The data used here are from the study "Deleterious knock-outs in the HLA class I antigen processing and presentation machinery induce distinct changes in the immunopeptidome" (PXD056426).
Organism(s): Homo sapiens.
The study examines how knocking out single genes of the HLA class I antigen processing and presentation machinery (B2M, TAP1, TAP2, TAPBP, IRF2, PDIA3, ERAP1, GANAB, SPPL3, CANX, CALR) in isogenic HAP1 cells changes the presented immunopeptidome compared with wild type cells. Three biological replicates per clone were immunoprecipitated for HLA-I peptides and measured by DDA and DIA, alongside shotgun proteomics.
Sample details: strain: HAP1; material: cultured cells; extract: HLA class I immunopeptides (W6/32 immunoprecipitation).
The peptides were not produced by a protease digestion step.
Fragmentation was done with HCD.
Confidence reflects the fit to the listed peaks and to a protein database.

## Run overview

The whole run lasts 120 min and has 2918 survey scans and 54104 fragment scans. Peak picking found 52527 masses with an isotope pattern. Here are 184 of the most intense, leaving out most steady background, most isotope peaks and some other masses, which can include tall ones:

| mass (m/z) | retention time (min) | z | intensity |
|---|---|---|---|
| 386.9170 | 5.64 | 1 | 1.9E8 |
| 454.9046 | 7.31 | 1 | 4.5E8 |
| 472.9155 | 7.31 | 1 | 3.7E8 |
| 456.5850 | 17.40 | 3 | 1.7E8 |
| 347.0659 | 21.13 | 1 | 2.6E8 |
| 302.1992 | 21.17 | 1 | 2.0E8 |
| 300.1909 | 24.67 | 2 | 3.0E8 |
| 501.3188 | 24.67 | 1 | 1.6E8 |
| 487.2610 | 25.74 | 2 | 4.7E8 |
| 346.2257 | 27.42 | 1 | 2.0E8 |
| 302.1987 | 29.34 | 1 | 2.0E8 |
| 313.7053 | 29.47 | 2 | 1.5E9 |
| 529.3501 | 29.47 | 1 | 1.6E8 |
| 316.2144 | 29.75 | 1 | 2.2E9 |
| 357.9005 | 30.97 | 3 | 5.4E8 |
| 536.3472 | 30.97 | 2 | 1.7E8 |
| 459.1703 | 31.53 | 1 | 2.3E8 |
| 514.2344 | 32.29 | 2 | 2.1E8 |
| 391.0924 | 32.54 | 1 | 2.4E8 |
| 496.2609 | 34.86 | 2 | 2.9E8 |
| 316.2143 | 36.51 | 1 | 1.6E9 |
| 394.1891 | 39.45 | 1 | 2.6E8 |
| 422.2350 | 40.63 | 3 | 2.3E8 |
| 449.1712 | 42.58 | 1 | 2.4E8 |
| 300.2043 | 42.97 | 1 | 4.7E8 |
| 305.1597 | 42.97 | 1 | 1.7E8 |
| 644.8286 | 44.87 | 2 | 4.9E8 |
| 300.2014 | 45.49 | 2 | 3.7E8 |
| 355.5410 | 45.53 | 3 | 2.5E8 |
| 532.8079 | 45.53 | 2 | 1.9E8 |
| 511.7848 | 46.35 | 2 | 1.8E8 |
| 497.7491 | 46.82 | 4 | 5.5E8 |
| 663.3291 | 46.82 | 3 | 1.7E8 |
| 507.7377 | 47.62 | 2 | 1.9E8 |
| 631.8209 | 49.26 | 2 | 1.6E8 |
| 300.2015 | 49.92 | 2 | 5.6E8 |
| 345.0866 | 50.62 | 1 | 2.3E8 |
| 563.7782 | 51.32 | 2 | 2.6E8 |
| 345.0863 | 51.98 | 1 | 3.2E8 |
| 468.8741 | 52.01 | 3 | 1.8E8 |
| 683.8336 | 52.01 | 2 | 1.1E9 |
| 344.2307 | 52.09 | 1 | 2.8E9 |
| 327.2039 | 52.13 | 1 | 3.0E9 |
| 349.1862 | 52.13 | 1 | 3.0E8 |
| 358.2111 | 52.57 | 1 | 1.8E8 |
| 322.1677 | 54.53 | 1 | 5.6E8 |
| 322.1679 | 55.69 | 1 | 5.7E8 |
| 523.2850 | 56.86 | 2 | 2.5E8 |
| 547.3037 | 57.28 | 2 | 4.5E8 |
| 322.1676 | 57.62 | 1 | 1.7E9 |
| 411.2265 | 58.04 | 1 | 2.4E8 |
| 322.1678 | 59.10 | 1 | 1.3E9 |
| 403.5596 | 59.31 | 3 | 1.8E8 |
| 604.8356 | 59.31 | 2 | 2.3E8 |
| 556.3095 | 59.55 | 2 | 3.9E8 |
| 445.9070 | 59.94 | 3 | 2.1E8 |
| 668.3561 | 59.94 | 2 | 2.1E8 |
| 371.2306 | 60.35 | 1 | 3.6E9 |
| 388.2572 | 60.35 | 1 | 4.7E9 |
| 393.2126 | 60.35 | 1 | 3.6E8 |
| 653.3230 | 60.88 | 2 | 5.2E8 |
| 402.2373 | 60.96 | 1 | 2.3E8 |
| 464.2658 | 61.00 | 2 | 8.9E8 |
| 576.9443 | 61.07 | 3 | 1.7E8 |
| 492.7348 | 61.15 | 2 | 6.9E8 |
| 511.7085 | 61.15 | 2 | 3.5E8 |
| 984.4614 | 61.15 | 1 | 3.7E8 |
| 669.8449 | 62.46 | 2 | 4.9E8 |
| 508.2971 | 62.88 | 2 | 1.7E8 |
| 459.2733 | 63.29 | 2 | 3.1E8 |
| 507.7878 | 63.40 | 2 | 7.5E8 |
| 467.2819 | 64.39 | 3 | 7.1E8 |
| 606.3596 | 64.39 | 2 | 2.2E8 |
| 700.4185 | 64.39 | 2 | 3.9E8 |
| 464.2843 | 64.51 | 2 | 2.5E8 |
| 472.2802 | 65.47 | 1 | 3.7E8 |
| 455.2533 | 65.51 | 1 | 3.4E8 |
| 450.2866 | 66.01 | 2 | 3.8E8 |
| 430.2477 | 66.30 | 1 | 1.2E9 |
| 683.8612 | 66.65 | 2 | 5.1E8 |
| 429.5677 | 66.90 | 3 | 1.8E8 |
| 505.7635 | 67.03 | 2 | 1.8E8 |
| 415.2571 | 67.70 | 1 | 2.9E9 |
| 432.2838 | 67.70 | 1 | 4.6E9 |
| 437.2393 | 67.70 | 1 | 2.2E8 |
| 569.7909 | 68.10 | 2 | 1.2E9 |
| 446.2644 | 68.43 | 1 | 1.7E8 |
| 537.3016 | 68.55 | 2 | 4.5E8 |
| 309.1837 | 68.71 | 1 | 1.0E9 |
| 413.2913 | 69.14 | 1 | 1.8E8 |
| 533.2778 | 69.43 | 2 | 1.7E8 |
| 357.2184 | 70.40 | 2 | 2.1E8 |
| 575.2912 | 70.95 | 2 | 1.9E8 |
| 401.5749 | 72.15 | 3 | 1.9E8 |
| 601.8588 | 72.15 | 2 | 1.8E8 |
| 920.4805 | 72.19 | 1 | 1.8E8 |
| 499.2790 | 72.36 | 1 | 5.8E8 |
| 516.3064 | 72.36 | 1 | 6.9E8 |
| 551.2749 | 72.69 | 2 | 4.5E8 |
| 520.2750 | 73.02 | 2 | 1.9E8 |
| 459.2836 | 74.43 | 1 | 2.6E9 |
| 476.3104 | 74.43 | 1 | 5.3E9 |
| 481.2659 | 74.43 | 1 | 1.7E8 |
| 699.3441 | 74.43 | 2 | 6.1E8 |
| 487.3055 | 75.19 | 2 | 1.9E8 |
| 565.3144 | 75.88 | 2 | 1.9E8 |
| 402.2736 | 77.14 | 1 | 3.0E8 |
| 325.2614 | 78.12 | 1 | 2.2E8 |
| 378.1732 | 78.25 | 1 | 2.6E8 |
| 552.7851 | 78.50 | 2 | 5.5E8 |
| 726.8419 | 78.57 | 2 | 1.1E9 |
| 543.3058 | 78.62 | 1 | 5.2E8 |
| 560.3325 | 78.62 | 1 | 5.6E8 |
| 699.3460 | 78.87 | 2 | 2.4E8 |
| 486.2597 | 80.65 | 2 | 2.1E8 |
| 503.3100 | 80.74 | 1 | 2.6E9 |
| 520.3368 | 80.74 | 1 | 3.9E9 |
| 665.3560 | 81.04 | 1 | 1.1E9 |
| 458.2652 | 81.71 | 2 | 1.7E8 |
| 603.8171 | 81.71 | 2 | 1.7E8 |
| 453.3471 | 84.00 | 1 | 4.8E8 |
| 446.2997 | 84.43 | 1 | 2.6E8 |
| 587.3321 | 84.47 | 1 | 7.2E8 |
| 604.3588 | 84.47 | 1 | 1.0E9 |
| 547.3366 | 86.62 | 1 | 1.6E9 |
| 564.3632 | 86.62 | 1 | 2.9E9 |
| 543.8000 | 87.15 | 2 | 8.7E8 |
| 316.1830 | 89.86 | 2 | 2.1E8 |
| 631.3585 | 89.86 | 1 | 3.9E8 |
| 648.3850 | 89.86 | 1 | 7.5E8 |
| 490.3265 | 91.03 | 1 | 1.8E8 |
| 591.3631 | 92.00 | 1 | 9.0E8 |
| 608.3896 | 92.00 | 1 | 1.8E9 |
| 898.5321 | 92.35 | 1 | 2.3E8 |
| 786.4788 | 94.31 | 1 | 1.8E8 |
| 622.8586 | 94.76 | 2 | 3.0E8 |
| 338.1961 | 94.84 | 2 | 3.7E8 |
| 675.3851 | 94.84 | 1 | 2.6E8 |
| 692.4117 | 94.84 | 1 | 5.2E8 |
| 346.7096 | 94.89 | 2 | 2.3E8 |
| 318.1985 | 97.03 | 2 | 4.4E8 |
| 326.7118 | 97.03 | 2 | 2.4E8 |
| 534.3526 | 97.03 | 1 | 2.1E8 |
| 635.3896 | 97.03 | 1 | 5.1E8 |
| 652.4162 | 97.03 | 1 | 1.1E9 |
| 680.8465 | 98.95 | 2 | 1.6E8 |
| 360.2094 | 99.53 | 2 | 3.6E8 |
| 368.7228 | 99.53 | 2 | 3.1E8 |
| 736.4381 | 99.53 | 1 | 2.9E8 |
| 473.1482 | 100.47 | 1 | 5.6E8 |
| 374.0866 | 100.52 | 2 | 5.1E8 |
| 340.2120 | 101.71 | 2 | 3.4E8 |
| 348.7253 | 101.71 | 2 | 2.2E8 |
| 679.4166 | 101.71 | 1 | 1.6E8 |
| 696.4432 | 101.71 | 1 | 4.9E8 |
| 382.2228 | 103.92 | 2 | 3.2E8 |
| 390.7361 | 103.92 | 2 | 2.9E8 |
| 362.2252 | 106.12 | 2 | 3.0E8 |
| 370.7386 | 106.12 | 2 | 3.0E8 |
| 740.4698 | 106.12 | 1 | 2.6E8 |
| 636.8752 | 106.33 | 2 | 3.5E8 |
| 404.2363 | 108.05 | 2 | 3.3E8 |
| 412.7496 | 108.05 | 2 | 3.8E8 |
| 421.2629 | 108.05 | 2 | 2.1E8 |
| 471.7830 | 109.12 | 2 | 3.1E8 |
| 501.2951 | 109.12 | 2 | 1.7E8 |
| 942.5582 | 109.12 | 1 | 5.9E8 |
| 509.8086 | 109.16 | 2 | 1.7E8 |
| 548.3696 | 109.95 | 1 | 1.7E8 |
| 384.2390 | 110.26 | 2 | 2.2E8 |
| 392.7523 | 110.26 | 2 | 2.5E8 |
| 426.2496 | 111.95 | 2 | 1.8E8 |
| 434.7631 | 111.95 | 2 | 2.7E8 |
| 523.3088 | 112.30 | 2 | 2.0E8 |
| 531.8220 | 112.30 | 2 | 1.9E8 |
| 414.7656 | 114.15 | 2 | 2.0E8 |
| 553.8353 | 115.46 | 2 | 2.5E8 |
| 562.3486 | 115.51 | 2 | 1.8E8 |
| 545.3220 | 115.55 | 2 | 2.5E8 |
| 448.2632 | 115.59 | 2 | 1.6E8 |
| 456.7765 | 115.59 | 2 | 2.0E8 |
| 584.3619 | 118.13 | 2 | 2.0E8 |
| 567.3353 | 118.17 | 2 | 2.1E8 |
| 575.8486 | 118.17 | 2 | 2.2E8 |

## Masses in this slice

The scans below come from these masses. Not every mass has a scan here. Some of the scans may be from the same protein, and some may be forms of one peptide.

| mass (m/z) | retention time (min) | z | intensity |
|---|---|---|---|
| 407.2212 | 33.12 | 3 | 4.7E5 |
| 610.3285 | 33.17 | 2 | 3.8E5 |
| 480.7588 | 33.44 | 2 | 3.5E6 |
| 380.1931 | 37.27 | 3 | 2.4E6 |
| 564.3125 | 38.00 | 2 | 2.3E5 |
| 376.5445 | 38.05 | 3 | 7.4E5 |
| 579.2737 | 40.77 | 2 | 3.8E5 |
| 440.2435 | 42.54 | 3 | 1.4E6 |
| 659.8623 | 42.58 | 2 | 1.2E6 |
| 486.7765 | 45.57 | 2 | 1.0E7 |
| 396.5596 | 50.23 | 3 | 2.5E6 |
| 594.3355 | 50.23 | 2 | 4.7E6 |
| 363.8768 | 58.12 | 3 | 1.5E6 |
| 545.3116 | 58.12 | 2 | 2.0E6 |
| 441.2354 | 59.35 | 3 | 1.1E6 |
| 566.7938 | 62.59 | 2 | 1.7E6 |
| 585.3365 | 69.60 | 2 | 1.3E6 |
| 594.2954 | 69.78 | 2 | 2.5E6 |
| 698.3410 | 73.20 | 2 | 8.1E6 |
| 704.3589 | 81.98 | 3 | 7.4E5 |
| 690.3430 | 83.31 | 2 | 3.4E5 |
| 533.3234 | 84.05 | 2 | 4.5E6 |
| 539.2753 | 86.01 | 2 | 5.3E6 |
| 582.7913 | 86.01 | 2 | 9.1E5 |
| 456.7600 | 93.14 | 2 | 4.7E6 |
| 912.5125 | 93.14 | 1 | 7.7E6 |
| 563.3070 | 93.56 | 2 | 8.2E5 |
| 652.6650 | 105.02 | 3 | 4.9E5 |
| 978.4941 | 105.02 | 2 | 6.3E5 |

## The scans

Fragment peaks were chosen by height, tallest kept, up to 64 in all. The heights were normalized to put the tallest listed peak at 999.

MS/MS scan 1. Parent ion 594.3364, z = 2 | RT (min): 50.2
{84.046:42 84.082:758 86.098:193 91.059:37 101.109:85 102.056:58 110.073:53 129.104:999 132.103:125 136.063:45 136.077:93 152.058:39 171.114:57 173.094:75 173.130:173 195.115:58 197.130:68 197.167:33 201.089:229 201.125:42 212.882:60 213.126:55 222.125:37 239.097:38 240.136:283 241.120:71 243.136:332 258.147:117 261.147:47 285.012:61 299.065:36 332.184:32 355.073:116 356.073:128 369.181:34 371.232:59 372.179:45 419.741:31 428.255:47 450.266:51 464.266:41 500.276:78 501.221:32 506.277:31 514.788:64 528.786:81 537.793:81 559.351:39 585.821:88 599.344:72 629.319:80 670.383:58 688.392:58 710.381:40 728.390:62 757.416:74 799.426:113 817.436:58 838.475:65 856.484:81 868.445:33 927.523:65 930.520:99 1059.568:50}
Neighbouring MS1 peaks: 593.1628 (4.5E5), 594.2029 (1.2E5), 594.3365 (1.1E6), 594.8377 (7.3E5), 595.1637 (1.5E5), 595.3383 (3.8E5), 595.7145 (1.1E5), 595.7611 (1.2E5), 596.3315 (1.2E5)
Rank 1: KELEEKVAEL
Confidence: 99%
Alternatives: none in contention
From: Band 4.1-like protein 2 (EPB41L2, O43491)
What each peak is: imm(E-H2O) 84.046, imm(K-NH3) 84.082, imm(L/I) 86.098, a1+ 101.109, imm(E) 102.056, y1+ 132.103, b2-H2O+ 240.136, b2-NH3+ 241.120, y2-H2O+ 243.136, b2+ 258.147, y2+ 261.147, y3+ 332.184, b3+ 371.232, internal-ELE 372.179, b7-H2O++ 419.741, internal-EKVA 428.255, b8++ 464.266, b4+ 500.276, internal-ELEE 501.221, b9++ 528.786, y5+ 559.351, p-NH3++ 585.821, b5+ 629.319, y6-H2O+ 670.383, y6+ 688.392, b6+ 757.416, y7-H2O+ 799.426, y7+ 817.436, b7-H2O+ 838.475, b7+ 856.484, b8+ 927.523, y8+ 930.520, y9+ 1059.568

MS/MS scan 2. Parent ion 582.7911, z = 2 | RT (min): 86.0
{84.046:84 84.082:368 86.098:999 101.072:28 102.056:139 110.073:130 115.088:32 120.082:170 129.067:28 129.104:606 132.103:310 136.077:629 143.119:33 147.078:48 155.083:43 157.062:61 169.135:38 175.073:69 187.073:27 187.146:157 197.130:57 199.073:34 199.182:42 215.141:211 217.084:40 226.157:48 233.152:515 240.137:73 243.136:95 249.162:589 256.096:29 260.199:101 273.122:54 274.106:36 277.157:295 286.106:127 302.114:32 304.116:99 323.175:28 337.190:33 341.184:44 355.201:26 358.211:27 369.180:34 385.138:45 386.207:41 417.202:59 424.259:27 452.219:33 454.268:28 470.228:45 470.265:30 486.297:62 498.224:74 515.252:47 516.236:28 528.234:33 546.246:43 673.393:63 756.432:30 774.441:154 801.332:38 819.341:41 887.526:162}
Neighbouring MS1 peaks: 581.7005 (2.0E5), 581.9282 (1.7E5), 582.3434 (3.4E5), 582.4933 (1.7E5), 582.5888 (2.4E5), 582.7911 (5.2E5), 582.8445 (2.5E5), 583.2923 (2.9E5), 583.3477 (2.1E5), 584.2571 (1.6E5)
Rank 1: SSELEGDTITL
Confidence: 98%
Alternatives: none in contention
From: Serine/threonine-protein kinase MARK2 (MARK2, Q7KZI7)
What each peak is: imm(E-H2O) 84.046, imm(L/I) 86.098, imm(E) 102.056, y1+ 132.103, a2+ 147.078, b2-H2O+ 157.062, b2+ 175.073, y2-H2O+ 215.141, y2+ 233.152, internal-GDT-H2O 256.096, internal-GDT 274.106, b3-H2O+ 286.106, b3+ 304.116, b4+ 417.202, b5-H2O+ 528.234, b5+ 546.246, b8-H2O+ 801.332, b8+ 819.341

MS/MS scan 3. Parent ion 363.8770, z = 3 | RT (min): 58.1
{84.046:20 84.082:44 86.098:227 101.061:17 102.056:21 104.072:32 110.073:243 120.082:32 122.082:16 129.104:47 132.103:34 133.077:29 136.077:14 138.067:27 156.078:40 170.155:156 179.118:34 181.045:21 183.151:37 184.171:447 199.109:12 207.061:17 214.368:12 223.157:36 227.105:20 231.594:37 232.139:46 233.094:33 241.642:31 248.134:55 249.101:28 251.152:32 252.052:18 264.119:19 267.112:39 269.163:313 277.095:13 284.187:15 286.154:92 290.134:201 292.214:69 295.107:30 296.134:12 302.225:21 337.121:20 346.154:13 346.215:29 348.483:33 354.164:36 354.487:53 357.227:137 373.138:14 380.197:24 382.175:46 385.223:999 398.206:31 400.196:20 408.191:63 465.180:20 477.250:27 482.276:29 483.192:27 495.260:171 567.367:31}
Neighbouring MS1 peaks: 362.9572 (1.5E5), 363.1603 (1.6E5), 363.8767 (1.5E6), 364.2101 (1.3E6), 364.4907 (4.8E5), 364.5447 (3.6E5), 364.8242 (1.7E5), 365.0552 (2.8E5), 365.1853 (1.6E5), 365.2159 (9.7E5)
Rank 1: REVPIPEHI
Confidence: 99%
Alternatives: none in contention
From: ATP-binding cassette sub-family F member 2 (ABCF2, Q9UG63)
What each peak is: imm(E-H2O) 84.046, imm(L/I) 86.098, imm(E) 102.056, imm(H) 110.073, y1+ 132.103, internal-PE-CO 199.109, internal-PE 227.105, b4++ 241.642, y4++ 248.134, internal-EH-H2O 249.101, y2-H2O+ 251.152, internal-EH 267.112, y2+ 269.163, b2+ 286.154, a3+ 357.227, y3-H2O+ 380.197, b3+ 385.223, y3+ 398.206, y4-H2O+ 477.250, b4+ 482.276, y4+ 495.260

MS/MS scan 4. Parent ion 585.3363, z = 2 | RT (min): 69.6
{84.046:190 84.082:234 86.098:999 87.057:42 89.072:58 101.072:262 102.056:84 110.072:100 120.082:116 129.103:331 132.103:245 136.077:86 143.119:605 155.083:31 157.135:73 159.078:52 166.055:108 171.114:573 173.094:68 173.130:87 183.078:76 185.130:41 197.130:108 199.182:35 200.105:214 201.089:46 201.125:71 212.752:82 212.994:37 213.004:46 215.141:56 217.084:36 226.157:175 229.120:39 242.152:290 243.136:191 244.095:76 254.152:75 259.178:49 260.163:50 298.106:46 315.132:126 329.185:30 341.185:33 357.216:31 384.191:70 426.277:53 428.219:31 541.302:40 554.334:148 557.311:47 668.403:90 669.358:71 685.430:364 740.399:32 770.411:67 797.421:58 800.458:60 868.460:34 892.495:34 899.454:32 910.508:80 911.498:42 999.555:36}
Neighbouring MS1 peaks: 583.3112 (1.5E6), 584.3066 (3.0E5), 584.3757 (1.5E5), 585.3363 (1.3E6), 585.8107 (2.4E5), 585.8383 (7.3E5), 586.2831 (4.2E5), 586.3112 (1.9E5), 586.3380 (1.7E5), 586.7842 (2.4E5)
Rank 1: GLAQDPKSLQL
Confidence: 99%
Alternatives: none in contention
From: Tetratricopeptide repeat protein 28 (TTC28, Q96AY4)
What each peak is: imm(Q-NH3) 84.046, imm(K-NH3) 84.082, imm(L/I) 86.098, imm(Q) 101.072, y1+ 132.103, a2+ 143.119, internal-LA-CO 157.135, b2+ 171.114, internal-SL-CO 173.130, internal-LA 185.130, internal-AQ 200.105, internal-SL 201.125, internal-PK 226.157, b3+ 242.152, y2-NH3+ 243.136, internal-QD 244.095, y2+ 260.163, internal-AQD 315.132, internal-SLQ 329.185, internal-DPK 341.185, internal-PKSL 426.277, internal-LAQD 428.219, internal-PKSLQ 554.334, y6-NH3+ 668.403, y6+ 685.430, b8+ 797.421, y7+ 800.458, b9-H2O+ 892.495, b9+ 910.508, y8-NH3+ 911.498, y9+ 999.555

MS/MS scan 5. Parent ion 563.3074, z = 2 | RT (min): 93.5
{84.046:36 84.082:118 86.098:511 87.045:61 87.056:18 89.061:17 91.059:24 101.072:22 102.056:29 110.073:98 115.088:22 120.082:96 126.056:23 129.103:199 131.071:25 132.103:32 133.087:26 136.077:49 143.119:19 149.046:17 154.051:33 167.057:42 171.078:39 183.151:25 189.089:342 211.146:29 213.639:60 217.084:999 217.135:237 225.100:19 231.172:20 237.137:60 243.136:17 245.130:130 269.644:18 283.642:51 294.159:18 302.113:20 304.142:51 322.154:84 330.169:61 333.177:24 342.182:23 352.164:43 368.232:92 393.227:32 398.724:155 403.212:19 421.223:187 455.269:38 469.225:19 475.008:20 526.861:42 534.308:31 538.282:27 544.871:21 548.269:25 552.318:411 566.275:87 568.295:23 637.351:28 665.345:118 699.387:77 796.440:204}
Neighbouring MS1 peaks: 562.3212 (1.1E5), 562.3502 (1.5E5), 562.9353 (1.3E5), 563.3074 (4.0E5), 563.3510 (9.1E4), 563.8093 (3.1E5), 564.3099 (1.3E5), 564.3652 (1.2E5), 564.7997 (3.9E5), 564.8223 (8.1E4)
Rank 1: SELPFPSHVL
Confidence: 99%
Alternatives: none in contention
From: PHD and RING finger domain-containing protein 1 (PHRF1, Q9P1Y6)
What each peak is: imm(E-H2O) 84.046, imm(L/I) 86.098, imm(E) 102.056, imm(H) 110.073, imm(F) 120.082, y1+ 132.103, internal-LP-CO 183.151, a2+ 189.089, internal-LP 211.146, b2+ 217.084, internal-PF-CO 217.135, internal-SH 225.100, y2+ 231.172, internal-HV 237.137, internal-EL 243.136, internal-PF 245.130, internal-PSH-H2O 304.142, internal-PSH 322.154, b3+ 330.169, internal-PFP 342.182, y3+ 368.232, y7++ 398.724, internal-PSHV 421.223, y4+ 455.269, internal-FPSH 469.225, y5-H2O+ 534.308, y5+ 552.318, internal-PFPSH 566.275, internal-PFPSHV 665.345, y6+ 699.387, y7+ 796.440

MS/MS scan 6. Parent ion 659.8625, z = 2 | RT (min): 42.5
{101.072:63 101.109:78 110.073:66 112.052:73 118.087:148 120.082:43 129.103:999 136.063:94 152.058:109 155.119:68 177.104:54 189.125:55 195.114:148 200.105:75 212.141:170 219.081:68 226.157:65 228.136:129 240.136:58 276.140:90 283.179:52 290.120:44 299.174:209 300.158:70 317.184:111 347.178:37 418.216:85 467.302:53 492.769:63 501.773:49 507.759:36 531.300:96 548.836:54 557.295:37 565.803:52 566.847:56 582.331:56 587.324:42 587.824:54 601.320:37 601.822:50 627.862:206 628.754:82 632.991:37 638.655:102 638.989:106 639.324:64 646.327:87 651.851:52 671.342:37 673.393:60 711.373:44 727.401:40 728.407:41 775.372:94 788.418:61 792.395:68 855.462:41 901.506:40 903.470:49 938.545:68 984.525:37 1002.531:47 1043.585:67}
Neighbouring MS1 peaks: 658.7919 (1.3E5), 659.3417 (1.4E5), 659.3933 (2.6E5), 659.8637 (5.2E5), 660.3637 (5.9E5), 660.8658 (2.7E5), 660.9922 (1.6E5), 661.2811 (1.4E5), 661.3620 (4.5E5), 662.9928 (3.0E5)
Rank 1: KM(ox)AAIDEKVQAV
Confidence: 99%
Alternatives: none in contention
From: Tetratricopeptide repeat protein 28 (TTC28, Q96AY4)
What each peak is: imm(Q) 101.072, a1+ 101.109, y1+ 118.087, y2+ 189.125, b2-CH4SO+ 212.141, b2+ 276.140, b3-CH4SO+ 283.179, internal-M(ox)AA 290.120, y3-H2O+ 299.174, y3-NH3+ 300.158, y3+ 317.184, b3+ 347.178, b4+ 418.216, b5-CH4SO+ 467.302, b9-H2O++ 492.769, b9++ 501.773, b5+ 531.300, b10-NH3++ 557.295, b10++ 565.803, b6-CH4SO+ 582.331, b11++ 601.320, b11++ isotope 601.822, p-CH4SO++ 627.862, b6+ 646.327, y6+ 673.393, b7-CH4SO+ 711.373, b7+ 775.372, y7+ 788.418, y8+ 901.506, b8+ 903.470, b9-CH4SO+ 938.545, b9-H2O+ 984.525, b9+ 1002.531, y10+ 1043.585

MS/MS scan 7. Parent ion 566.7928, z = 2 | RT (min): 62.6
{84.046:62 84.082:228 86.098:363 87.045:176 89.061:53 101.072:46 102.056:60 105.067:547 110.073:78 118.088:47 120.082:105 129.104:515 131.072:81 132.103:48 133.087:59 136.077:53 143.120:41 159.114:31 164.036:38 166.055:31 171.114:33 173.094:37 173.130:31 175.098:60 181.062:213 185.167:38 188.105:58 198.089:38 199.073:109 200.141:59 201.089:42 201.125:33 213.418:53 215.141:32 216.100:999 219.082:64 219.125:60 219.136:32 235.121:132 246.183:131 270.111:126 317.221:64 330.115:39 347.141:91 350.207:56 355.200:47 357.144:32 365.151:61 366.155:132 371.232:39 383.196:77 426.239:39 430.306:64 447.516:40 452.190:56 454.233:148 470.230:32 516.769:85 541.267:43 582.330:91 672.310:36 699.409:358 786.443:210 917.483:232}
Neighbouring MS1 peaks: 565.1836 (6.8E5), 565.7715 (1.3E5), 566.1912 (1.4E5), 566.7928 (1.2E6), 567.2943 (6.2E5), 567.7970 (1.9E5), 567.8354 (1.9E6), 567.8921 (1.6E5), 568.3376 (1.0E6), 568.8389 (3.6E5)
Rank 1: SQMSPGDLAKV
Confidence: 99%
Alternatives: none in contention
From: E3 ubiquitin-protein ligase LRSAM1 (LRSAM1, Q6UWE0)
What each peak is: imm(Q-NH3) 84.046, imm(K-NH3) 84.082, imm(L/I) 86.098, imm(Q) 101.072, y1+ 118.088, a2+ 188.105, b2-H2O+ 198.089, b2-NH3+ 199.073, internal-AK 200.141, b2+ 216.100, internal-MS 219.082, y2+ 246.183, internal-PGD 270.111, y3+ 317.221, b3-NH3+ 330.115, b3+ 347.141, y7++ 350.207, internal-SPGD 357.144, internal-PGDL 383.196, y4+ 430.306, internal-PGDLA 454.233, internal-PGDLAK 582.330, y7+ 699.409, y8+ 786.443, y9+ 917.483

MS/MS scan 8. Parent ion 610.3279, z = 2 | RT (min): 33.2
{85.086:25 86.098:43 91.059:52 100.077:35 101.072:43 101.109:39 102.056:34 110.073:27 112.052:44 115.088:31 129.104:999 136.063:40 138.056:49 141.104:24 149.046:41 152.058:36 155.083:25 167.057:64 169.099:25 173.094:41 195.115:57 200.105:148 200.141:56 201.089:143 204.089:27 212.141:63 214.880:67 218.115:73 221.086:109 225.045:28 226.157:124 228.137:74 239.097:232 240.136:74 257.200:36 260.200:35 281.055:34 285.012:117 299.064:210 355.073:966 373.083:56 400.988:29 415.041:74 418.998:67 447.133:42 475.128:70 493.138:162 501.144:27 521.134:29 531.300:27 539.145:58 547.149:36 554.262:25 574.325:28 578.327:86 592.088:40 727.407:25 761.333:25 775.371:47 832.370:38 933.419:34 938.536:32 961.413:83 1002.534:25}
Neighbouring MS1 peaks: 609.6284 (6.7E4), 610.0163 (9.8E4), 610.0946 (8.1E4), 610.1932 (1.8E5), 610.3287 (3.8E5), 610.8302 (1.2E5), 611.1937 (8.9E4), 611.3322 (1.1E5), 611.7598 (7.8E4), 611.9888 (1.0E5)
Relative to scan 6, this peptide measures about 99.07 Da lighter. Recurring here: scan 6's b5+, b7+ and b9+. Moved by the same mass: scan 6's y3+ to 218.115 (y2+ here), y6+ to 574.325 (y5+ here).
Rank 1: KM(ox)AAIDEKVQA
Confidence: 90%
Alternatives: none in contention
From: Tetratricopeptide repeat protein 28 (TTC28, Q96AY4)
What each peak is: imm(L/I) 86.098, imm(Q) 101.072, a1+ 101.109, imm(E) 102.056, y2-H2O+ 200.105, y2-NH3+ 201.089, b2-CH4SO+ 212.141, y2+ 218.115, b5+ 531.300, y5+ 574.325, p-CH4SO++ 578.327, b7+ 775.371, b9-CH4SO+ 938.536, b9+ 1002.534

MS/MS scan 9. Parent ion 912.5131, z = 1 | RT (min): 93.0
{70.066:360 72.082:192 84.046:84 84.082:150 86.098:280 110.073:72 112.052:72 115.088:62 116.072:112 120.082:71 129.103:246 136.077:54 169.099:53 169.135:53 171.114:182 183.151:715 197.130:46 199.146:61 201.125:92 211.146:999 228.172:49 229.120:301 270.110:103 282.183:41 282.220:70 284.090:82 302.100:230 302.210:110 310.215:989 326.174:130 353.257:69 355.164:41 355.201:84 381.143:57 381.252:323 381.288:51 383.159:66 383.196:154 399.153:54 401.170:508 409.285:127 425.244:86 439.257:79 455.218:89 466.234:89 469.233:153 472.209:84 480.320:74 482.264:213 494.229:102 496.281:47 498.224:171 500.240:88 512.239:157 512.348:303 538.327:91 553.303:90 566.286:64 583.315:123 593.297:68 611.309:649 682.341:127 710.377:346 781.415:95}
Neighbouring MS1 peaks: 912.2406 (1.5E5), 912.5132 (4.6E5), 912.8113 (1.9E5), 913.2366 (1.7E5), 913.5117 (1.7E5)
Rank 1: VEGDPIVAL
Confidence: 95%
Alternatives: none in contention
From: Mediator of RNA polymerase II transcription subunit 16 (MED16, Q9Y2X0)
What each peak is: imm(P) 70.066, imm(V) 72.082, imm(E-H2O) 84.046, imm(L/I) 86.098, a2+ 201.125, b2+ 229.120, internal-GDP 270.110, internal-EGD-H2O 284.090, internal-EGD 302.100, y3+ 302.210, internal-PIV 310.215, internal-DPI 326.174, internal-PIVA 381.252, b4-H2O+ 383.159, internal-GDPI 383.196, internal-EGDP 399.153, b4+ 401.170, internal-DPIV 425.244, b5+ 498.224, y5+ 512.348, a6+ 583.315, b6-H2O+ 593.297, b6+ 611.309, b7+ 710.377, b8+ 781.415

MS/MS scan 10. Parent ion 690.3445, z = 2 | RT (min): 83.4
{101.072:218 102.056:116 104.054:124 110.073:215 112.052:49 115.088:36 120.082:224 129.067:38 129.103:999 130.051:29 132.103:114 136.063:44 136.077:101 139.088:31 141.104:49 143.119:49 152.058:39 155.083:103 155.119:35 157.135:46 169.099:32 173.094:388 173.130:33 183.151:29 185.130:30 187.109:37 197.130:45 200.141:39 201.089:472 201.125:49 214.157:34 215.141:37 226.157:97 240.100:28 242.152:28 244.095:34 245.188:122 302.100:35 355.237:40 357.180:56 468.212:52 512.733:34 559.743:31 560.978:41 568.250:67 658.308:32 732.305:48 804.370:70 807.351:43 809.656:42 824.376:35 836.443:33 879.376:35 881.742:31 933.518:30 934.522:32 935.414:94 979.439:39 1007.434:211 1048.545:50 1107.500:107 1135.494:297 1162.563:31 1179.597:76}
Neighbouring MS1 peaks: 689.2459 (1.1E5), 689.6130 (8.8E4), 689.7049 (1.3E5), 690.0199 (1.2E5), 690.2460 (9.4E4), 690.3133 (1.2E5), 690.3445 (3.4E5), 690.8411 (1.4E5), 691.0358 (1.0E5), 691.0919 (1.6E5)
Rank 1: AEMDERFQQIL
Confidence: 99%
Alternatives: none in contention
From: E3 ubiquitin-protein ligase LRSAM1 (LRSAM1, Q6UWE0)
What each peak is: imm(Q) 101.072, imm(E) 102.056, imm(M) 104.054, imm(F) 120.082, y1+ 132.103, a2+ 173.094, b2+ 201.089, y2+ 245.188, y3-H2O+ 355.237, b9-NH3++ 559.743, b9++ 568.250, b6+ 732.305, b7+ 879.376, y7+ 933.518, y7+ isotope 934.522, a8+ 979.439, b8+ 1007.434, y8+ 1048.545, a9+ 1107.500, b9+ 1135.494, y9-NH3+ 1162.563, y9+ 1179.597

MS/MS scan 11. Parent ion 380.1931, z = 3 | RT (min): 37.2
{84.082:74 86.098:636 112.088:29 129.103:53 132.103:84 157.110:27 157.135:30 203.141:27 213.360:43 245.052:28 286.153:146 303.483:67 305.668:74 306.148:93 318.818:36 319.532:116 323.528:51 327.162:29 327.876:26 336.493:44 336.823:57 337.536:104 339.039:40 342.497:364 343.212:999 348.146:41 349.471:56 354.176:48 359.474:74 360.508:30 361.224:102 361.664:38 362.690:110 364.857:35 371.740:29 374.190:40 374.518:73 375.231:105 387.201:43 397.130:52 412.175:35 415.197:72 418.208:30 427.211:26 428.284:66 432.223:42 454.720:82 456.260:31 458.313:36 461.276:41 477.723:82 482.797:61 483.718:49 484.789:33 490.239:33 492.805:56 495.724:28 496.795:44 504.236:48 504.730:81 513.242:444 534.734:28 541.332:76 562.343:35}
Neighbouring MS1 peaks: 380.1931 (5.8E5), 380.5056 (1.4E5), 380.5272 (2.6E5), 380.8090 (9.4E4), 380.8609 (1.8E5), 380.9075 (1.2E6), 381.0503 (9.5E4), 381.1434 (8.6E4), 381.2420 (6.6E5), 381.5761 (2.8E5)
Rank 1: RELENFM(ox)AI
Confidence: 90%
Alternatives: none in contention
From: POTE ankyrin domain family member E (POTEE, Q6S8J3) (or a close relative)
What each peak is: imm(L/I) 86.098, imm(R-NH3) 112.088, y1+ 132.103, y2+ 203.141, b2+ 286.153, p-H2O+++ 374.190, p-NH3+++ 374.518, b8-NH3++ 495.724, b8++ 504.236

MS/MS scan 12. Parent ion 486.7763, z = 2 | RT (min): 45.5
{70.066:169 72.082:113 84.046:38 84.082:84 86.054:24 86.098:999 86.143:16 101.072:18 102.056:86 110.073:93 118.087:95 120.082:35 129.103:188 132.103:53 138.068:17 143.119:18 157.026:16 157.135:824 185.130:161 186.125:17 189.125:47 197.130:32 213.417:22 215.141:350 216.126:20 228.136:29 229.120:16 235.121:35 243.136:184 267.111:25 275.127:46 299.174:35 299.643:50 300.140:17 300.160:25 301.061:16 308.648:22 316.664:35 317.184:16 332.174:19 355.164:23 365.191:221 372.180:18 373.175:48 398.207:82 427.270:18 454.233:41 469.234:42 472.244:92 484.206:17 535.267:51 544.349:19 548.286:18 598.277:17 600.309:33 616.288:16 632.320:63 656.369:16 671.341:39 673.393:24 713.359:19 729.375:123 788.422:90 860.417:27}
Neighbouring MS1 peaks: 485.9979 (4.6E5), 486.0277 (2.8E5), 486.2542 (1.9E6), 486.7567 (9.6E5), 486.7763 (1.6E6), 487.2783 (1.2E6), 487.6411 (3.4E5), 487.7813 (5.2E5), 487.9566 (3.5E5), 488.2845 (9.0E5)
Relative to scan 6, this peptide measures about 346.17 Da lighter. The peaks in common include scan 6's y1+, y2+, y3+, y6+ and y7+. Moved by the same mass: that scan's b5+ to 185.130 (b2+ here), b6+ to 300.160 (b3+ here), b9+ to 656.369 (b6+ here).
Rank 1: AIDEKVQAV
Confidence: 99%
Alternatives: none in contention
From: Tetratricopeptide repeat protein 28 (TTC28, Q96AY4)
What each peak is: imm(V) 72.082, imm(E-H2O) 84.046, imm(K-NH3) 84.082, imm(L/I) 86.098, imm(Q) 101.072, imm(E) 102.056, y1+ 118.087, a2+ 157.135, b2+ 185.130, y2+ 189.125, internal-VQ 228.136, internal-ID 229.120, y3-H2O+ 299.174, b3+ 300.160, y3+ 317.184, internal-DEK-H2O 355.164, internal-DEK 373.175, internal-KVQA 427.270, internal-DEKV 472.244, y5+ 544.349, b6+ 656.369, y6+ 673.393, y7+ 788.422

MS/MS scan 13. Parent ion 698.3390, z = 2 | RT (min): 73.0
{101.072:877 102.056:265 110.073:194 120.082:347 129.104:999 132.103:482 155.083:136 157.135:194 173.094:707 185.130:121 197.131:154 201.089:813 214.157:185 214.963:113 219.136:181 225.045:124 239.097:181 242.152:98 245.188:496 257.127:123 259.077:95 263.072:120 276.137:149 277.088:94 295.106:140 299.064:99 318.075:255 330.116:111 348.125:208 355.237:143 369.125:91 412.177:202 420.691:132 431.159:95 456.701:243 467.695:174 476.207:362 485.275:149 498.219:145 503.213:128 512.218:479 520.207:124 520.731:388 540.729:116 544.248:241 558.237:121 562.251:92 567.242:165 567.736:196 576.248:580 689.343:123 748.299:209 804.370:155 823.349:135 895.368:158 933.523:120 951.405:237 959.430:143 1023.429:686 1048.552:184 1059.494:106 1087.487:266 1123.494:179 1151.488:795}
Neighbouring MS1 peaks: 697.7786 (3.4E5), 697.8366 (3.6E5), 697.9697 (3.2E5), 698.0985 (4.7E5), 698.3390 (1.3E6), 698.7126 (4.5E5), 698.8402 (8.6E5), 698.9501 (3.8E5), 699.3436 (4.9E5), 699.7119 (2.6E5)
Compared with scan 10, the neutral mass is about 15.99 Da heavier. The peaks in common include scan 10's b2+, y1+, y2+, y7+ and y8+. Moved by the same mass, divided by the ion's charge: scan 10's b6+ to 748.299, b7+ to 895.368, b8+ to 1023.429, b9+ to 1151.488, b9++ to 576.248.
Rank 1: AEM(ox)DERFQQIL
Confidence: 99%
Alternatives: none in contention
From: E3 ubiquitin-protein ligase LRSAM1 (LRSAM1, Q6UWE0)
What each peak is: imm(Q) 101.072, imm(E) 102.056, imm(F) 120.082, y1+ 132.103, a2+ 173.094, b2+ 201.089, internal-QI-CO 214.157, internal-QI 242.152, y2+ 245.188, internal-QQ 257.127, internal-EM(ox)-H2O 259.077, internal-M(ox)D 263.072, internal-FQ 276.137, internal-EM(ox) 277.088, b3-H2O+ 330.116, b3+ 348.125, y3-H2O+ 355.237, b8-H2O++ 503.213, b8++ 512.218, b9-H2O++ 567.242, b9-NH3++ 567.736, b9++ 576.248, b6+ 748.299, b7+ 895.368, y7+ 933.523, b8-CH4SO+ 959.430, b8+ 1023.429, y8+ 1048.552, b9-CH4SO+ 1087.487, a9+ 1123.494, b9+ 1151.488

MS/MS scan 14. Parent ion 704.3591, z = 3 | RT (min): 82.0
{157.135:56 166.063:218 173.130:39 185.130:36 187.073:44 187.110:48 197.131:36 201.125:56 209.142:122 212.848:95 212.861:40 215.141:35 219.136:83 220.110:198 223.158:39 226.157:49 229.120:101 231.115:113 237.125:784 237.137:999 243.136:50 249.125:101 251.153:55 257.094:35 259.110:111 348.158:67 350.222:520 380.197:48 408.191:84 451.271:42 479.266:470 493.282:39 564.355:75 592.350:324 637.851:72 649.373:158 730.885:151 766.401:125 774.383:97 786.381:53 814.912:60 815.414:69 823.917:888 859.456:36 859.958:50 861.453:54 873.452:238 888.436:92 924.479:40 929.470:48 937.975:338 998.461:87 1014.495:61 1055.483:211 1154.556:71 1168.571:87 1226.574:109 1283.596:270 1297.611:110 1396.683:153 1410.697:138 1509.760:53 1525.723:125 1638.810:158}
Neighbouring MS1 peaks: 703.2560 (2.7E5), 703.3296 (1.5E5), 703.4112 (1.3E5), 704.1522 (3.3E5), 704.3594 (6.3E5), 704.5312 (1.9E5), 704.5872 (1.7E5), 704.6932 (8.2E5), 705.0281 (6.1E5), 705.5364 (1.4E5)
Rank 1: VHIEIGPDGRVTGEADVEFA
Confidence: 99%
Alternatives: none in contention
From: Heterogeneous nuclear ribonucleoprotein H (HNRNPH1, P31943) (or a close relative)
What each peak is: internal-VT-CO 173.130, internal-GE 187.073, internal-VT 201.125, a2+ 209.142, internal-IE-CO 215.141, internal-HI-CO 223.158, internal-VE 229.120, y2+ 237.125, b2+ 237.137, internal-IE 243.136, internal-HI 251.153, y3-H2O+ 348.158, b3+ 350.222, internal-HIE 380.197, a4+ 451.271, b4+ 479.266, internal-HIEI 493.282, a5+ 564.355, b5+ 592.350, b12++ 637.851, b6+ 649.373, b14++ 730.885, b15++ 766.401, b16-H2O++ 814.912, b16-H2O++ isotope 815.414, b16++ 823.917, b8+ 861.453, b17++ 873.452, b18++ 937.975

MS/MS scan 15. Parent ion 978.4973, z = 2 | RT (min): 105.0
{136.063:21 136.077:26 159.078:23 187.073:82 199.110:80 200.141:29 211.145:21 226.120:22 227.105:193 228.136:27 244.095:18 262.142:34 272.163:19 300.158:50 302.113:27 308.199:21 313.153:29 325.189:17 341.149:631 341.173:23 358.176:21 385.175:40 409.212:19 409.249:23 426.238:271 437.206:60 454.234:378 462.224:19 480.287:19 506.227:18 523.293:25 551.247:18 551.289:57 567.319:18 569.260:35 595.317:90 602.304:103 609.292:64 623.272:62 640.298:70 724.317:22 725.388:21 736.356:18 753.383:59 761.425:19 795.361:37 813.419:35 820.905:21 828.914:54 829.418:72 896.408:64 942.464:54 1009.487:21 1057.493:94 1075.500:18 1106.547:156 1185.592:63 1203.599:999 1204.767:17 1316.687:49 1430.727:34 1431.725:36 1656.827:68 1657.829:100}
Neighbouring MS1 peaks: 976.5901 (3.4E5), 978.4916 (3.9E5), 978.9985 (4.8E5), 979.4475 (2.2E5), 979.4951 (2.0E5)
Rank 1: DAIPENLPPLTADFAEDK
Confidence: 99%
Alternatives: none in contention
From: Albumin (ALB, P02769, Bos taurus), a common contaminant
What each peak is: a2+ 159.078, b2+ 187.073, internal-PE-CO 199.110, internal-NL-CO 200.141, internal-IP 211.145, internal-PE 227.105, internal-NL 228.136, internal-EN 244.095, y2+ 262.142, a3+ 272.163, b3+ 300.158, internal-LPP 308.199, internal-NLP 325.189, internal-PEN 341.149, internal-PPLT 409.249, internal-IPEN 454.234, y4+ 462.224, internal-PPLTA 480.287, internal-PENLP 551.289, internal-PPLTAD 595.317, y11++ 602.304, y5+ 609.292, b6-NH3+ 623.272, b6+ 640.298, y6+ 724.317, a7+ 725.388, b7-NH3+ 736.356, b7+ 753.383, y7+ 795.361, y15++ 828.914, y15++ isotope 829.418, y8+ 896.408, y9+ 1009.487, y10+ 1106.547, y11-H2O+ 1185.592, y11+ 1203.599, y12+ 1316.687, y13+ 1430.727, y13+ isotope 1431.725, y15+ 1656.827, y15+ isotope 1657.829

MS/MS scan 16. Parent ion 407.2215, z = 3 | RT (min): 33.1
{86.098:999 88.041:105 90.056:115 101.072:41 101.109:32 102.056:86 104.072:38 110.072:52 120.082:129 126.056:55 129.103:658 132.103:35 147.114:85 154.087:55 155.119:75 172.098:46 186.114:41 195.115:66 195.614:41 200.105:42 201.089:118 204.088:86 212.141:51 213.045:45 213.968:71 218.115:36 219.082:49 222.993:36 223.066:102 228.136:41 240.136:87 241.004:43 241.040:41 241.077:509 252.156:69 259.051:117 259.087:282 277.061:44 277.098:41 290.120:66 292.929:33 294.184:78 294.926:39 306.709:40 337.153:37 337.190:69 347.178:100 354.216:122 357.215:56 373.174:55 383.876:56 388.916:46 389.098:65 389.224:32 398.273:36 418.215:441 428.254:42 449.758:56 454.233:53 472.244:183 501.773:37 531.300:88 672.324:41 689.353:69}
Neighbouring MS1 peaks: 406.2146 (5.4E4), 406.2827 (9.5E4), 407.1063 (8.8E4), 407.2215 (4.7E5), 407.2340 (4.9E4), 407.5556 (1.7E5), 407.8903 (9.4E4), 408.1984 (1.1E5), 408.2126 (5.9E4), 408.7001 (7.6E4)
Against scan 6, this peptide measures about 99.07 Da lighter. Shared peaks include that scan's b3+, b4+, b5+ and b9++. Moved by the same mass: that scan's y2+ to 90.056 (y1+ here), y3+ to 218.115 (y2+ here), y7+ to 689.353 (y6+ here).
Rank 1: KM(ox)AAIDEKVQA
Confidence: 99%
Alternatives: none in contention
From: Tetratricopeptide repeat protein 28 (TTC28, Q96AY4)
What each peak is: imm(L/I) 86.098, imm(D) 88.041, y1+ 90.056, imm(Q) 101.072, a1+ 101.109, imm(E) 102.056, y2-H2O+ 200.105, y2-NH3+ 201.089, b2-CH4SO+ 212.141, y2+ 218.115, internal-M(ox)AA 290.120, b3+ 347.178, b4-CH4SO+ 354.216, internal-EKV 357.215, internal-DEK 373.174, b4+ 418.215, y4-NH3+ 428.254, internal-DEKV 472.244, b9++ 501.773, b5+ 531.300, y6-NH3+ 672.324, y6+ 689.353

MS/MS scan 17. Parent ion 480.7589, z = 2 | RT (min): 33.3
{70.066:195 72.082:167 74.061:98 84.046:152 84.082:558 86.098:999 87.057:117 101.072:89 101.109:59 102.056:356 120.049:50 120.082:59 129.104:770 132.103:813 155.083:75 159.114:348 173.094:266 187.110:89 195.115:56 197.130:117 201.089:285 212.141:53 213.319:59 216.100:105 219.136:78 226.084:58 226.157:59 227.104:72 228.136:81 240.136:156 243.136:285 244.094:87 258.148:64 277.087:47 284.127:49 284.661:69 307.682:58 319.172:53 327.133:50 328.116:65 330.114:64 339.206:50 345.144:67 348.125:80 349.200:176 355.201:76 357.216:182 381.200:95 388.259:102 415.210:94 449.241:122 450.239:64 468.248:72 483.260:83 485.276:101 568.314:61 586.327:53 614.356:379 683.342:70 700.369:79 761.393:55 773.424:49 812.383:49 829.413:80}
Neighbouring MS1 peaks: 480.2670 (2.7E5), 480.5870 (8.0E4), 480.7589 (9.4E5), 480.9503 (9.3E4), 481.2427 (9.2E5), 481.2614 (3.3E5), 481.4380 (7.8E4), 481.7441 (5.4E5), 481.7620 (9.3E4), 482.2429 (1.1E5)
Rank 1: KEVQTNEL
Confidence: 90%
Alternatives: none in contention
From: Band 4.1-like protein 2 (EPB41L2, O43491)
What each peak is: imm(V) 72.082, imm(T) 74.061, imm(E-H2O) 84.046, imm(K-NH3) 84.082, imm(L/I) 86.098, imm(N) 87.057, imm(Q) 101.072, a1+ 101.109, imm(E) 102.056, y1+ 132.103, b2-H2O+ 240.136, y2-H2O+ 243.136, b2+ 258.148, b5-H2O++ 284.661, internal-TNE-H2O 327.133, b3-H2O+ 339.206, internal-TNE 345.144, b3+ 357.216, b7++ 415.210, b4-NH3+ 468.248, b4+ 485.276, b5-H2O+ 568.314, b5+ 586.327, b6-NH3+ 683.342, b6+ 700.369, b7-NH3+ 812.383, b7+ 829.413

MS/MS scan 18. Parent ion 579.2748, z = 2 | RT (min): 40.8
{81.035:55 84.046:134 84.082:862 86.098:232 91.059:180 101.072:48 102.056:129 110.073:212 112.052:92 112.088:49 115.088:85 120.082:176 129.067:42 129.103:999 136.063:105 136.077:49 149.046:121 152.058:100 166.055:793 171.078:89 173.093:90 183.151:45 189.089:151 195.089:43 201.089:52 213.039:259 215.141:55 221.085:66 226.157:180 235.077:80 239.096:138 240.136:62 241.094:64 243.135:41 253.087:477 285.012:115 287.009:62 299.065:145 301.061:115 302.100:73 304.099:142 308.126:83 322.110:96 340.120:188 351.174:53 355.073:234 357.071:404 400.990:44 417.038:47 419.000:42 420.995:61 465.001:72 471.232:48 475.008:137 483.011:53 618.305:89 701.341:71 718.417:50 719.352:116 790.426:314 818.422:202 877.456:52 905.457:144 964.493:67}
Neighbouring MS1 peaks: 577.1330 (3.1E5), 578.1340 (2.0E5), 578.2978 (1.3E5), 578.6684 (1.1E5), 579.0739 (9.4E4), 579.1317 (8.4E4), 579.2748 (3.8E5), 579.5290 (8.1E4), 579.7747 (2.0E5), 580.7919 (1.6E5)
Rank 1: REANFTVSSM(ox)
Confidence: 99%
Alternatives: none in contention
From: Eukaryotic initiation factor 4A-III (EIF4A3, P38919)
What each peak is: imm(E-H2O) 84.046, imm(E) 102.056, imm(R-NH3) 112.088, imm(F) 120.082, y1+ 166.055, y2-CH4SO+ 189.089, y2-H2O+ 235.077, y2+ 253.087, y3-H2O+ 322.110, y3+ 340.120, b6-H2O++ 351.174, b4+ 471.232, b5+ 618.305, b6-H2O+ 701.341, b6+ 719.352, a7+ 790.426, b7+ 818.422, a8+ 877.456, b8+ 905.457

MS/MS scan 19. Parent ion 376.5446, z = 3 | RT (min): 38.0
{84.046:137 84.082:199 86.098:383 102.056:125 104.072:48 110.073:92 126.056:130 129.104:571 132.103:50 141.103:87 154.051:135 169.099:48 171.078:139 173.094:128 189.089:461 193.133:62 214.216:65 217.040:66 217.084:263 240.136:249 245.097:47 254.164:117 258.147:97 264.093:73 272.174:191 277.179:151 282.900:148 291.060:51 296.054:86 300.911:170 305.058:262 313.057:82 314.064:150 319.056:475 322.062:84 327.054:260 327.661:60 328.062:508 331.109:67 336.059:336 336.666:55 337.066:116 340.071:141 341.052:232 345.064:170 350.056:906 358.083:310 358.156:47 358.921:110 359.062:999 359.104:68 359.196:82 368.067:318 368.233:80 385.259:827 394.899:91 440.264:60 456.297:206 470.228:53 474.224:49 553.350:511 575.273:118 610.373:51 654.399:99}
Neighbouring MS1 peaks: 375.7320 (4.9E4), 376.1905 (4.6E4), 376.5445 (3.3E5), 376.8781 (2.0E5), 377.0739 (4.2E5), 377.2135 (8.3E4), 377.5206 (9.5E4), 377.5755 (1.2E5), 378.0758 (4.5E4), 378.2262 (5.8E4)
Rank 1: SEEKTPAPRL
Confidence: 99%
Alternatives: none in contention
From: PHD and RING finger domain-containing protein 1 (PHRF1, Q9P1Y6)
What each peak is: imm(E-H2O) 84.046, imm(K-NH3) 84.082, imm(L/I) 86.098, imm(E) 102.056, y1+ 132.103, a2+ 189.089, y3++ 193.133, b2+ 217.084, y5++ 277.179, b6-H2O++ 327.661, b6++ 336.666, internal-EKT 359.196, y3-NH3+ 368.233, y3+ 385.259, y4+ 456.297, b4+ 474.224, y5+ 553.350, b5+ 575.273, y6+ 654.399

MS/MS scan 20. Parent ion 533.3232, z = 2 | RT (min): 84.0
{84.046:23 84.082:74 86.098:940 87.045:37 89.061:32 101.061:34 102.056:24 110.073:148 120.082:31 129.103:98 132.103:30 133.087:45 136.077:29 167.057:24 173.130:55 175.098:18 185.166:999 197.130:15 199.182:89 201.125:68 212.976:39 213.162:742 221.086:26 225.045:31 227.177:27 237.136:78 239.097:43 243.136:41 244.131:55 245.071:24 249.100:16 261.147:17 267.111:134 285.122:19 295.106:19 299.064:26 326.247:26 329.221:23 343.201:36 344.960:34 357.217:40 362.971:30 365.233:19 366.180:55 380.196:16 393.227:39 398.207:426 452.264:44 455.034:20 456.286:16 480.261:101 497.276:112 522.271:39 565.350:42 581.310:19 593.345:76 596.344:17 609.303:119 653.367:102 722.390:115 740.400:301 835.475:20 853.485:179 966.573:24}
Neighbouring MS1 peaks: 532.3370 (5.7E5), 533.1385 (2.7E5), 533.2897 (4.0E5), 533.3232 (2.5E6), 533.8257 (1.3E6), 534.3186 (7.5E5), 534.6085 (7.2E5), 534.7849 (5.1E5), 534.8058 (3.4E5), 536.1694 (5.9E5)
Rank 1: VLISGVVHEI
Confidence: 99%
Alternatives: none in contention
From: Membrane-bound transcription factor site-2 protease (MBTPS2, O43462)
What each peak is: imm(E-H2O) 84.046, imm(L/I) 86.098, imm(E) 102.056, imm(H) 110.073, y1+ 132.103, internal-IS-CO 173.130, a2+ 185.166, internal-LI-CO 199.182, internal-IS 201.125, b2+ 213.162, internal-LI 227.177, internal-VH 237.136, y2-H2O+ 243.136, internal-SGV 244.131, internal-HE-H2O 249.100, y2+ 261.147, internal-HE 267.111, b3+ 326.247, internal-SGVV 343.201, internal-ISGV 357.217, internal-VHE 366.180, y3-H2O+ 380.196, internal-GVVH 393.227, y3+ 398.207, y4+ 497.276, y5+ 596.344, y6+ 653.367, y7-H2O+ 722.390, y7+ 740.400, y8-H2O+ 835.475, y8+ 853.485, y9+ 966.573

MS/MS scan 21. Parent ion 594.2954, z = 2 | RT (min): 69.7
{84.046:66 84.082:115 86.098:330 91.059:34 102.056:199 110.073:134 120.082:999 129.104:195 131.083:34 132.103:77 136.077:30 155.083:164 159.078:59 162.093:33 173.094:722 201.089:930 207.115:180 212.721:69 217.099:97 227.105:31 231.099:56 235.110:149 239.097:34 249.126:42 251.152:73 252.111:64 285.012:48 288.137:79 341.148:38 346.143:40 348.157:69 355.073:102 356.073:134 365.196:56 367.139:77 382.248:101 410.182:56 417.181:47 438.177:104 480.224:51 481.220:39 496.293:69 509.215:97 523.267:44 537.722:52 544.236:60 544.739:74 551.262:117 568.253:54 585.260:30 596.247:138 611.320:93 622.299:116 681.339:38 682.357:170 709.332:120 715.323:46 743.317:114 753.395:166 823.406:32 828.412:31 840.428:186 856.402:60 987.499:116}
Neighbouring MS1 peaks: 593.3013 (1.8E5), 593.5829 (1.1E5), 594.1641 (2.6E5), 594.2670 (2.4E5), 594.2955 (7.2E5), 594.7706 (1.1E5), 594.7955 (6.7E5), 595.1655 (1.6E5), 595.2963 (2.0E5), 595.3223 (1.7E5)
Rank 1: AEFSAADNHIL
Confidence: 99%
Alternatives: none in contention
From: Transcription factor Dp-1 (TFDP1, Q14186)
What each peak is: imm(E-H2O) 84.046, imm(L/I) 86.098, imm(E) 102.056, imm(H) 110.073, imm(F) 120.082, internal-SA-CO 131.083, y1+ 132.103, internal-SA 159.078, a2+ 173.094, b2+ 201.089, internal-FS-CO 207.115, internal-FS-H2O 217.099, internal-FS 235.110, internal-HI 251.152, internal-NH 252.111, b3+ 348.157, internal-NHI 365.196, internal-DNH 367.139, y3+ 382.248, b4-H2O+ 417.181, internal-ADNH 438.177, internal-DNHI 480.224, y4+ 496.293, y5+ 611.320, y6+ 682.357, y7+ 753.395, y8-NH3+ 823.406, y8+ 840.428, y9+ 987.499

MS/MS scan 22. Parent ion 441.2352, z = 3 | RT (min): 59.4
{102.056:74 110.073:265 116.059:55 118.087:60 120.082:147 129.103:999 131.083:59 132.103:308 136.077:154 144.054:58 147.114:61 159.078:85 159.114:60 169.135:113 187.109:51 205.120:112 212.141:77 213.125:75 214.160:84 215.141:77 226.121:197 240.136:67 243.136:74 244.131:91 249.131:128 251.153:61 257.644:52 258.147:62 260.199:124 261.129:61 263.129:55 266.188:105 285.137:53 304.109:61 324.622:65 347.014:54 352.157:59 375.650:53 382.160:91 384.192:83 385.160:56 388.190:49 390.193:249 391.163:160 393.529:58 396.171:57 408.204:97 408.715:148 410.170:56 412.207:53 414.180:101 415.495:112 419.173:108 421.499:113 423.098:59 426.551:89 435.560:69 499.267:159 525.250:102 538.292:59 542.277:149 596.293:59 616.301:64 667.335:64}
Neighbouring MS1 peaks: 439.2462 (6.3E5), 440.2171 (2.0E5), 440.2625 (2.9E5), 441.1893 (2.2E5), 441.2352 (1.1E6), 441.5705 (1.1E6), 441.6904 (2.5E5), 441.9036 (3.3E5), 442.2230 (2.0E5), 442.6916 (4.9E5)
Rank 1: KEFHLEYDKL
Confidence: 99%
Alternatives: none in contention
From: CCR4-NOT transcription complex subunit 2 (CNOT2, Q9NZN8)
What each peak is: imm(E) 102.056, imm(H) 110.073, imm(F) 120.082, y1+ 132.103, imm(Y) 136.077, b2-H2O+ 240.136, b2+ 258.147, y2+ 260.199, b4-NH3++ 263.129, b6-NH3++ 384.192, b3-NH3+ 388.190, internal-EFH-H2O 396.171, internal-EFH 414.180, p-NH3+++ 435.560, b4-NH3+ 525.250, y4+ 538.292, b4+ 542.277, y5+ 667.335

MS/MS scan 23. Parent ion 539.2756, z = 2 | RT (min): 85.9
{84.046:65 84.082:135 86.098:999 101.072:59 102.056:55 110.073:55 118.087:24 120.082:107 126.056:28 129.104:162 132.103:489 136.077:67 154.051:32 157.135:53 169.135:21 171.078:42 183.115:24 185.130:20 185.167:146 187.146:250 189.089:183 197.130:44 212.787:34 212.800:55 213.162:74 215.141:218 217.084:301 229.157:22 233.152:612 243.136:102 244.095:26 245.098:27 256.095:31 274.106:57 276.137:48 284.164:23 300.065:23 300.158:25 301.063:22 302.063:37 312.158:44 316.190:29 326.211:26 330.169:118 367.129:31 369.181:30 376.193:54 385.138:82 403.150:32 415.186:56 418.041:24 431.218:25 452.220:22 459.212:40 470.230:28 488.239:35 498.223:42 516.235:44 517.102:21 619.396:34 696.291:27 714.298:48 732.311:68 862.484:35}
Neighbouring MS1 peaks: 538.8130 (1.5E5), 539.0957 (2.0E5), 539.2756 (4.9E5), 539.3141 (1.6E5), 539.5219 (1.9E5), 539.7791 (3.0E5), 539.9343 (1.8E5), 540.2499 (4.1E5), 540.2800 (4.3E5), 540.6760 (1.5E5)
Relative to scan 2, this peptide measures about 87.03 Da lighter. Recurring here: scan 2's y1+ and y2+. Shifted by that mass: that scan's b3+ to 217.084 (b2+ here), b4+ to 330.169 (b3+ here), b5+ to 459.212 (b4+ here), b8+ to 732.311 (b7+ here).
Rank 1: SELEGDTITL
Confidence: 99%
Alternatives: none in contention
From: Serine/threonine-protein kinase MARK2 (MARK2, Q7KZI7)
What each peak is: imm(E-H2O) 84.046, imm(L/I) 86.098, imm(E) 102.056, y1+ 132.103, a2+ 189.089, y2-H2O+ 215.141, b2+ 217.084, y2+ 233.152, internal-EL 243.136, internal-GDT-H2O 256.095, internal-GDT 274.106, internal-LEG 300.158, b3-H2O+ 312.158, internal-TIT 316.190, b3+ 330.169, internal-EGDT 403.150, internal-LEGD 415.186, a4+ 431.218, b4+ 459.212, a5+ 488.239, b5-H2O+ 498.223, b5+ 516.235, b7-H2O+ 714.298, b7+ 732.311

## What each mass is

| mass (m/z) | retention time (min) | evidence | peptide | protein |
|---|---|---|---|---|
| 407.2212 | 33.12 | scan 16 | KM(ox)AAIDEKVQA | TTC28 |
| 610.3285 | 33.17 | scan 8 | KM(ox)AAIDEKVQA | TTC28 |
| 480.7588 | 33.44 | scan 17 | KEVQTNEL | EPB41L2 |
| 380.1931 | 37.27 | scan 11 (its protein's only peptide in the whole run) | RELENFM(ox)AI | POTEE (or a close relative) (rests on one peptide) |
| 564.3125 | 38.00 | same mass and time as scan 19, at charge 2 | SEEKTPAPRL | PHRF1 |
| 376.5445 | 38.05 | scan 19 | SEEKTPAPRL | PHRF1 |
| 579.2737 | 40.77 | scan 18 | REANFTVSSM(ox) | EIF4A3 |
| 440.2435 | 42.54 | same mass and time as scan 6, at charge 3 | KM(ox)AAIDEKVQAV | TTC28 |
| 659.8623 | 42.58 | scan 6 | KM(ox)AAIDEKVQAV | TTC28 |
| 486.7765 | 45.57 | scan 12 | AIDEKVQAV | TTC28 |
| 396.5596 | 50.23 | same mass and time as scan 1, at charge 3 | KELEEKVAEL | EPB41L2 |
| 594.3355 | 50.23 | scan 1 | KELEEKVAEL | EPB41L2 |
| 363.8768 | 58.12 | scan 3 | REVPIPEHI | ABCF2 |
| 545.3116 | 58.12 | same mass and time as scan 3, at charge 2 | REVPIPEHI | ABCF2 |
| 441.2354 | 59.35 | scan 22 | KEFHLEYDKL | CNOT2 |
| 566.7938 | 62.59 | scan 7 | SQMSPGDLAKV | LRSAM1 |
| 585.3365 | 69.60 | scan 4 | GLAQDPKSLQL | TTC28 |
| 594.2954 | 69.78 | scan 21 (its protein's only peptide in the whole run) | AEFSAADNHIL | TFDP1 (rests on one peptide) |
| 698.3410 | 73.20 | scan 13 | AEM(ox)DERFQQIL | LRSAM1 |
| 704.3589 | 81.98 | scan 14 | VHIEIGPDGRVTGEADVEFA | HNRNPH1 (or a close relative) |
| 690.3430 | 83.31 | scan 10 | AEMDERFQQIL | LRSAM1 |
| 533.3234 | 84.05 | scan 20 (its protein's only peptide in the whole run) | VLISGVVHEI | MBTPS2 (rests on one peptide) |
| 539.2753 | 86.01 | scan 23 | SELEGDTITL | MARK2 |
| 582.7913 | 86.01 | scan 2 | SSELEGDTITL | MARK2 |
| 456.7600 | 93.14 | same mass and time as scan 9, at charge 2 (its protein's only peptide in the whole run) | VEGDPIVAL | MED16 (rests on one peptide) |
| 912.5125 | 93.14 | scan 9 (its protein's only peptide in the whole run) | VEGDPIVAL | MED16 (rests on one peptide) |
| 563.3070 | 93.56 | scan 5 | SELPFPSHVL | PHRF1 |
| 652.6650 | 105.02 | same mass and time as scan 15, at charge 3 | DAIPENLPPLTADFAEDK | ALB of Bos taurus, a contaminant |
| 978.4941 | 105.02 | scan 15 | DAIPENLPPLTADFAEDK | ALB of Bos taurus, a contaminant |

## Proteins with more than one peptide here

- Scans 1 and 17: 2 peptides of Band 4.1-like protein 2 (EPB41L2, O43491). These scans cover residues 195-202 and 369-378 of its 1005 residues.
- Scans 2 and 23: 2 peptides of Serine/threonine-protein kinase MARK2 (MARK2, Q7KZI7). These scans cover residues 365-375 of its 788 residues.
- Scans 4, 6, 8, 12 and 16: 4 peptides of Tetratricopeptide repeat protein 28 (TTC28, Q96AY4). These scans cover residues 152-162 and 2346-2357 of its 2481 residues.
- Scans 5 and 19: 2 peptides of PHD and RING finger domain-containing protein 1 (PHRF1, Q9P1Y6). These scans cover residues 1451-1460 and 1541-1550 of its 1649 residues.
- Scans 7, 10 and 13: 2 peptides of E3 ubiquitin-protein ligase LRSAM1 (LRSAM1, Q6UWE0). These scans cover residues 422-432 and 601-611 of its 723 residues.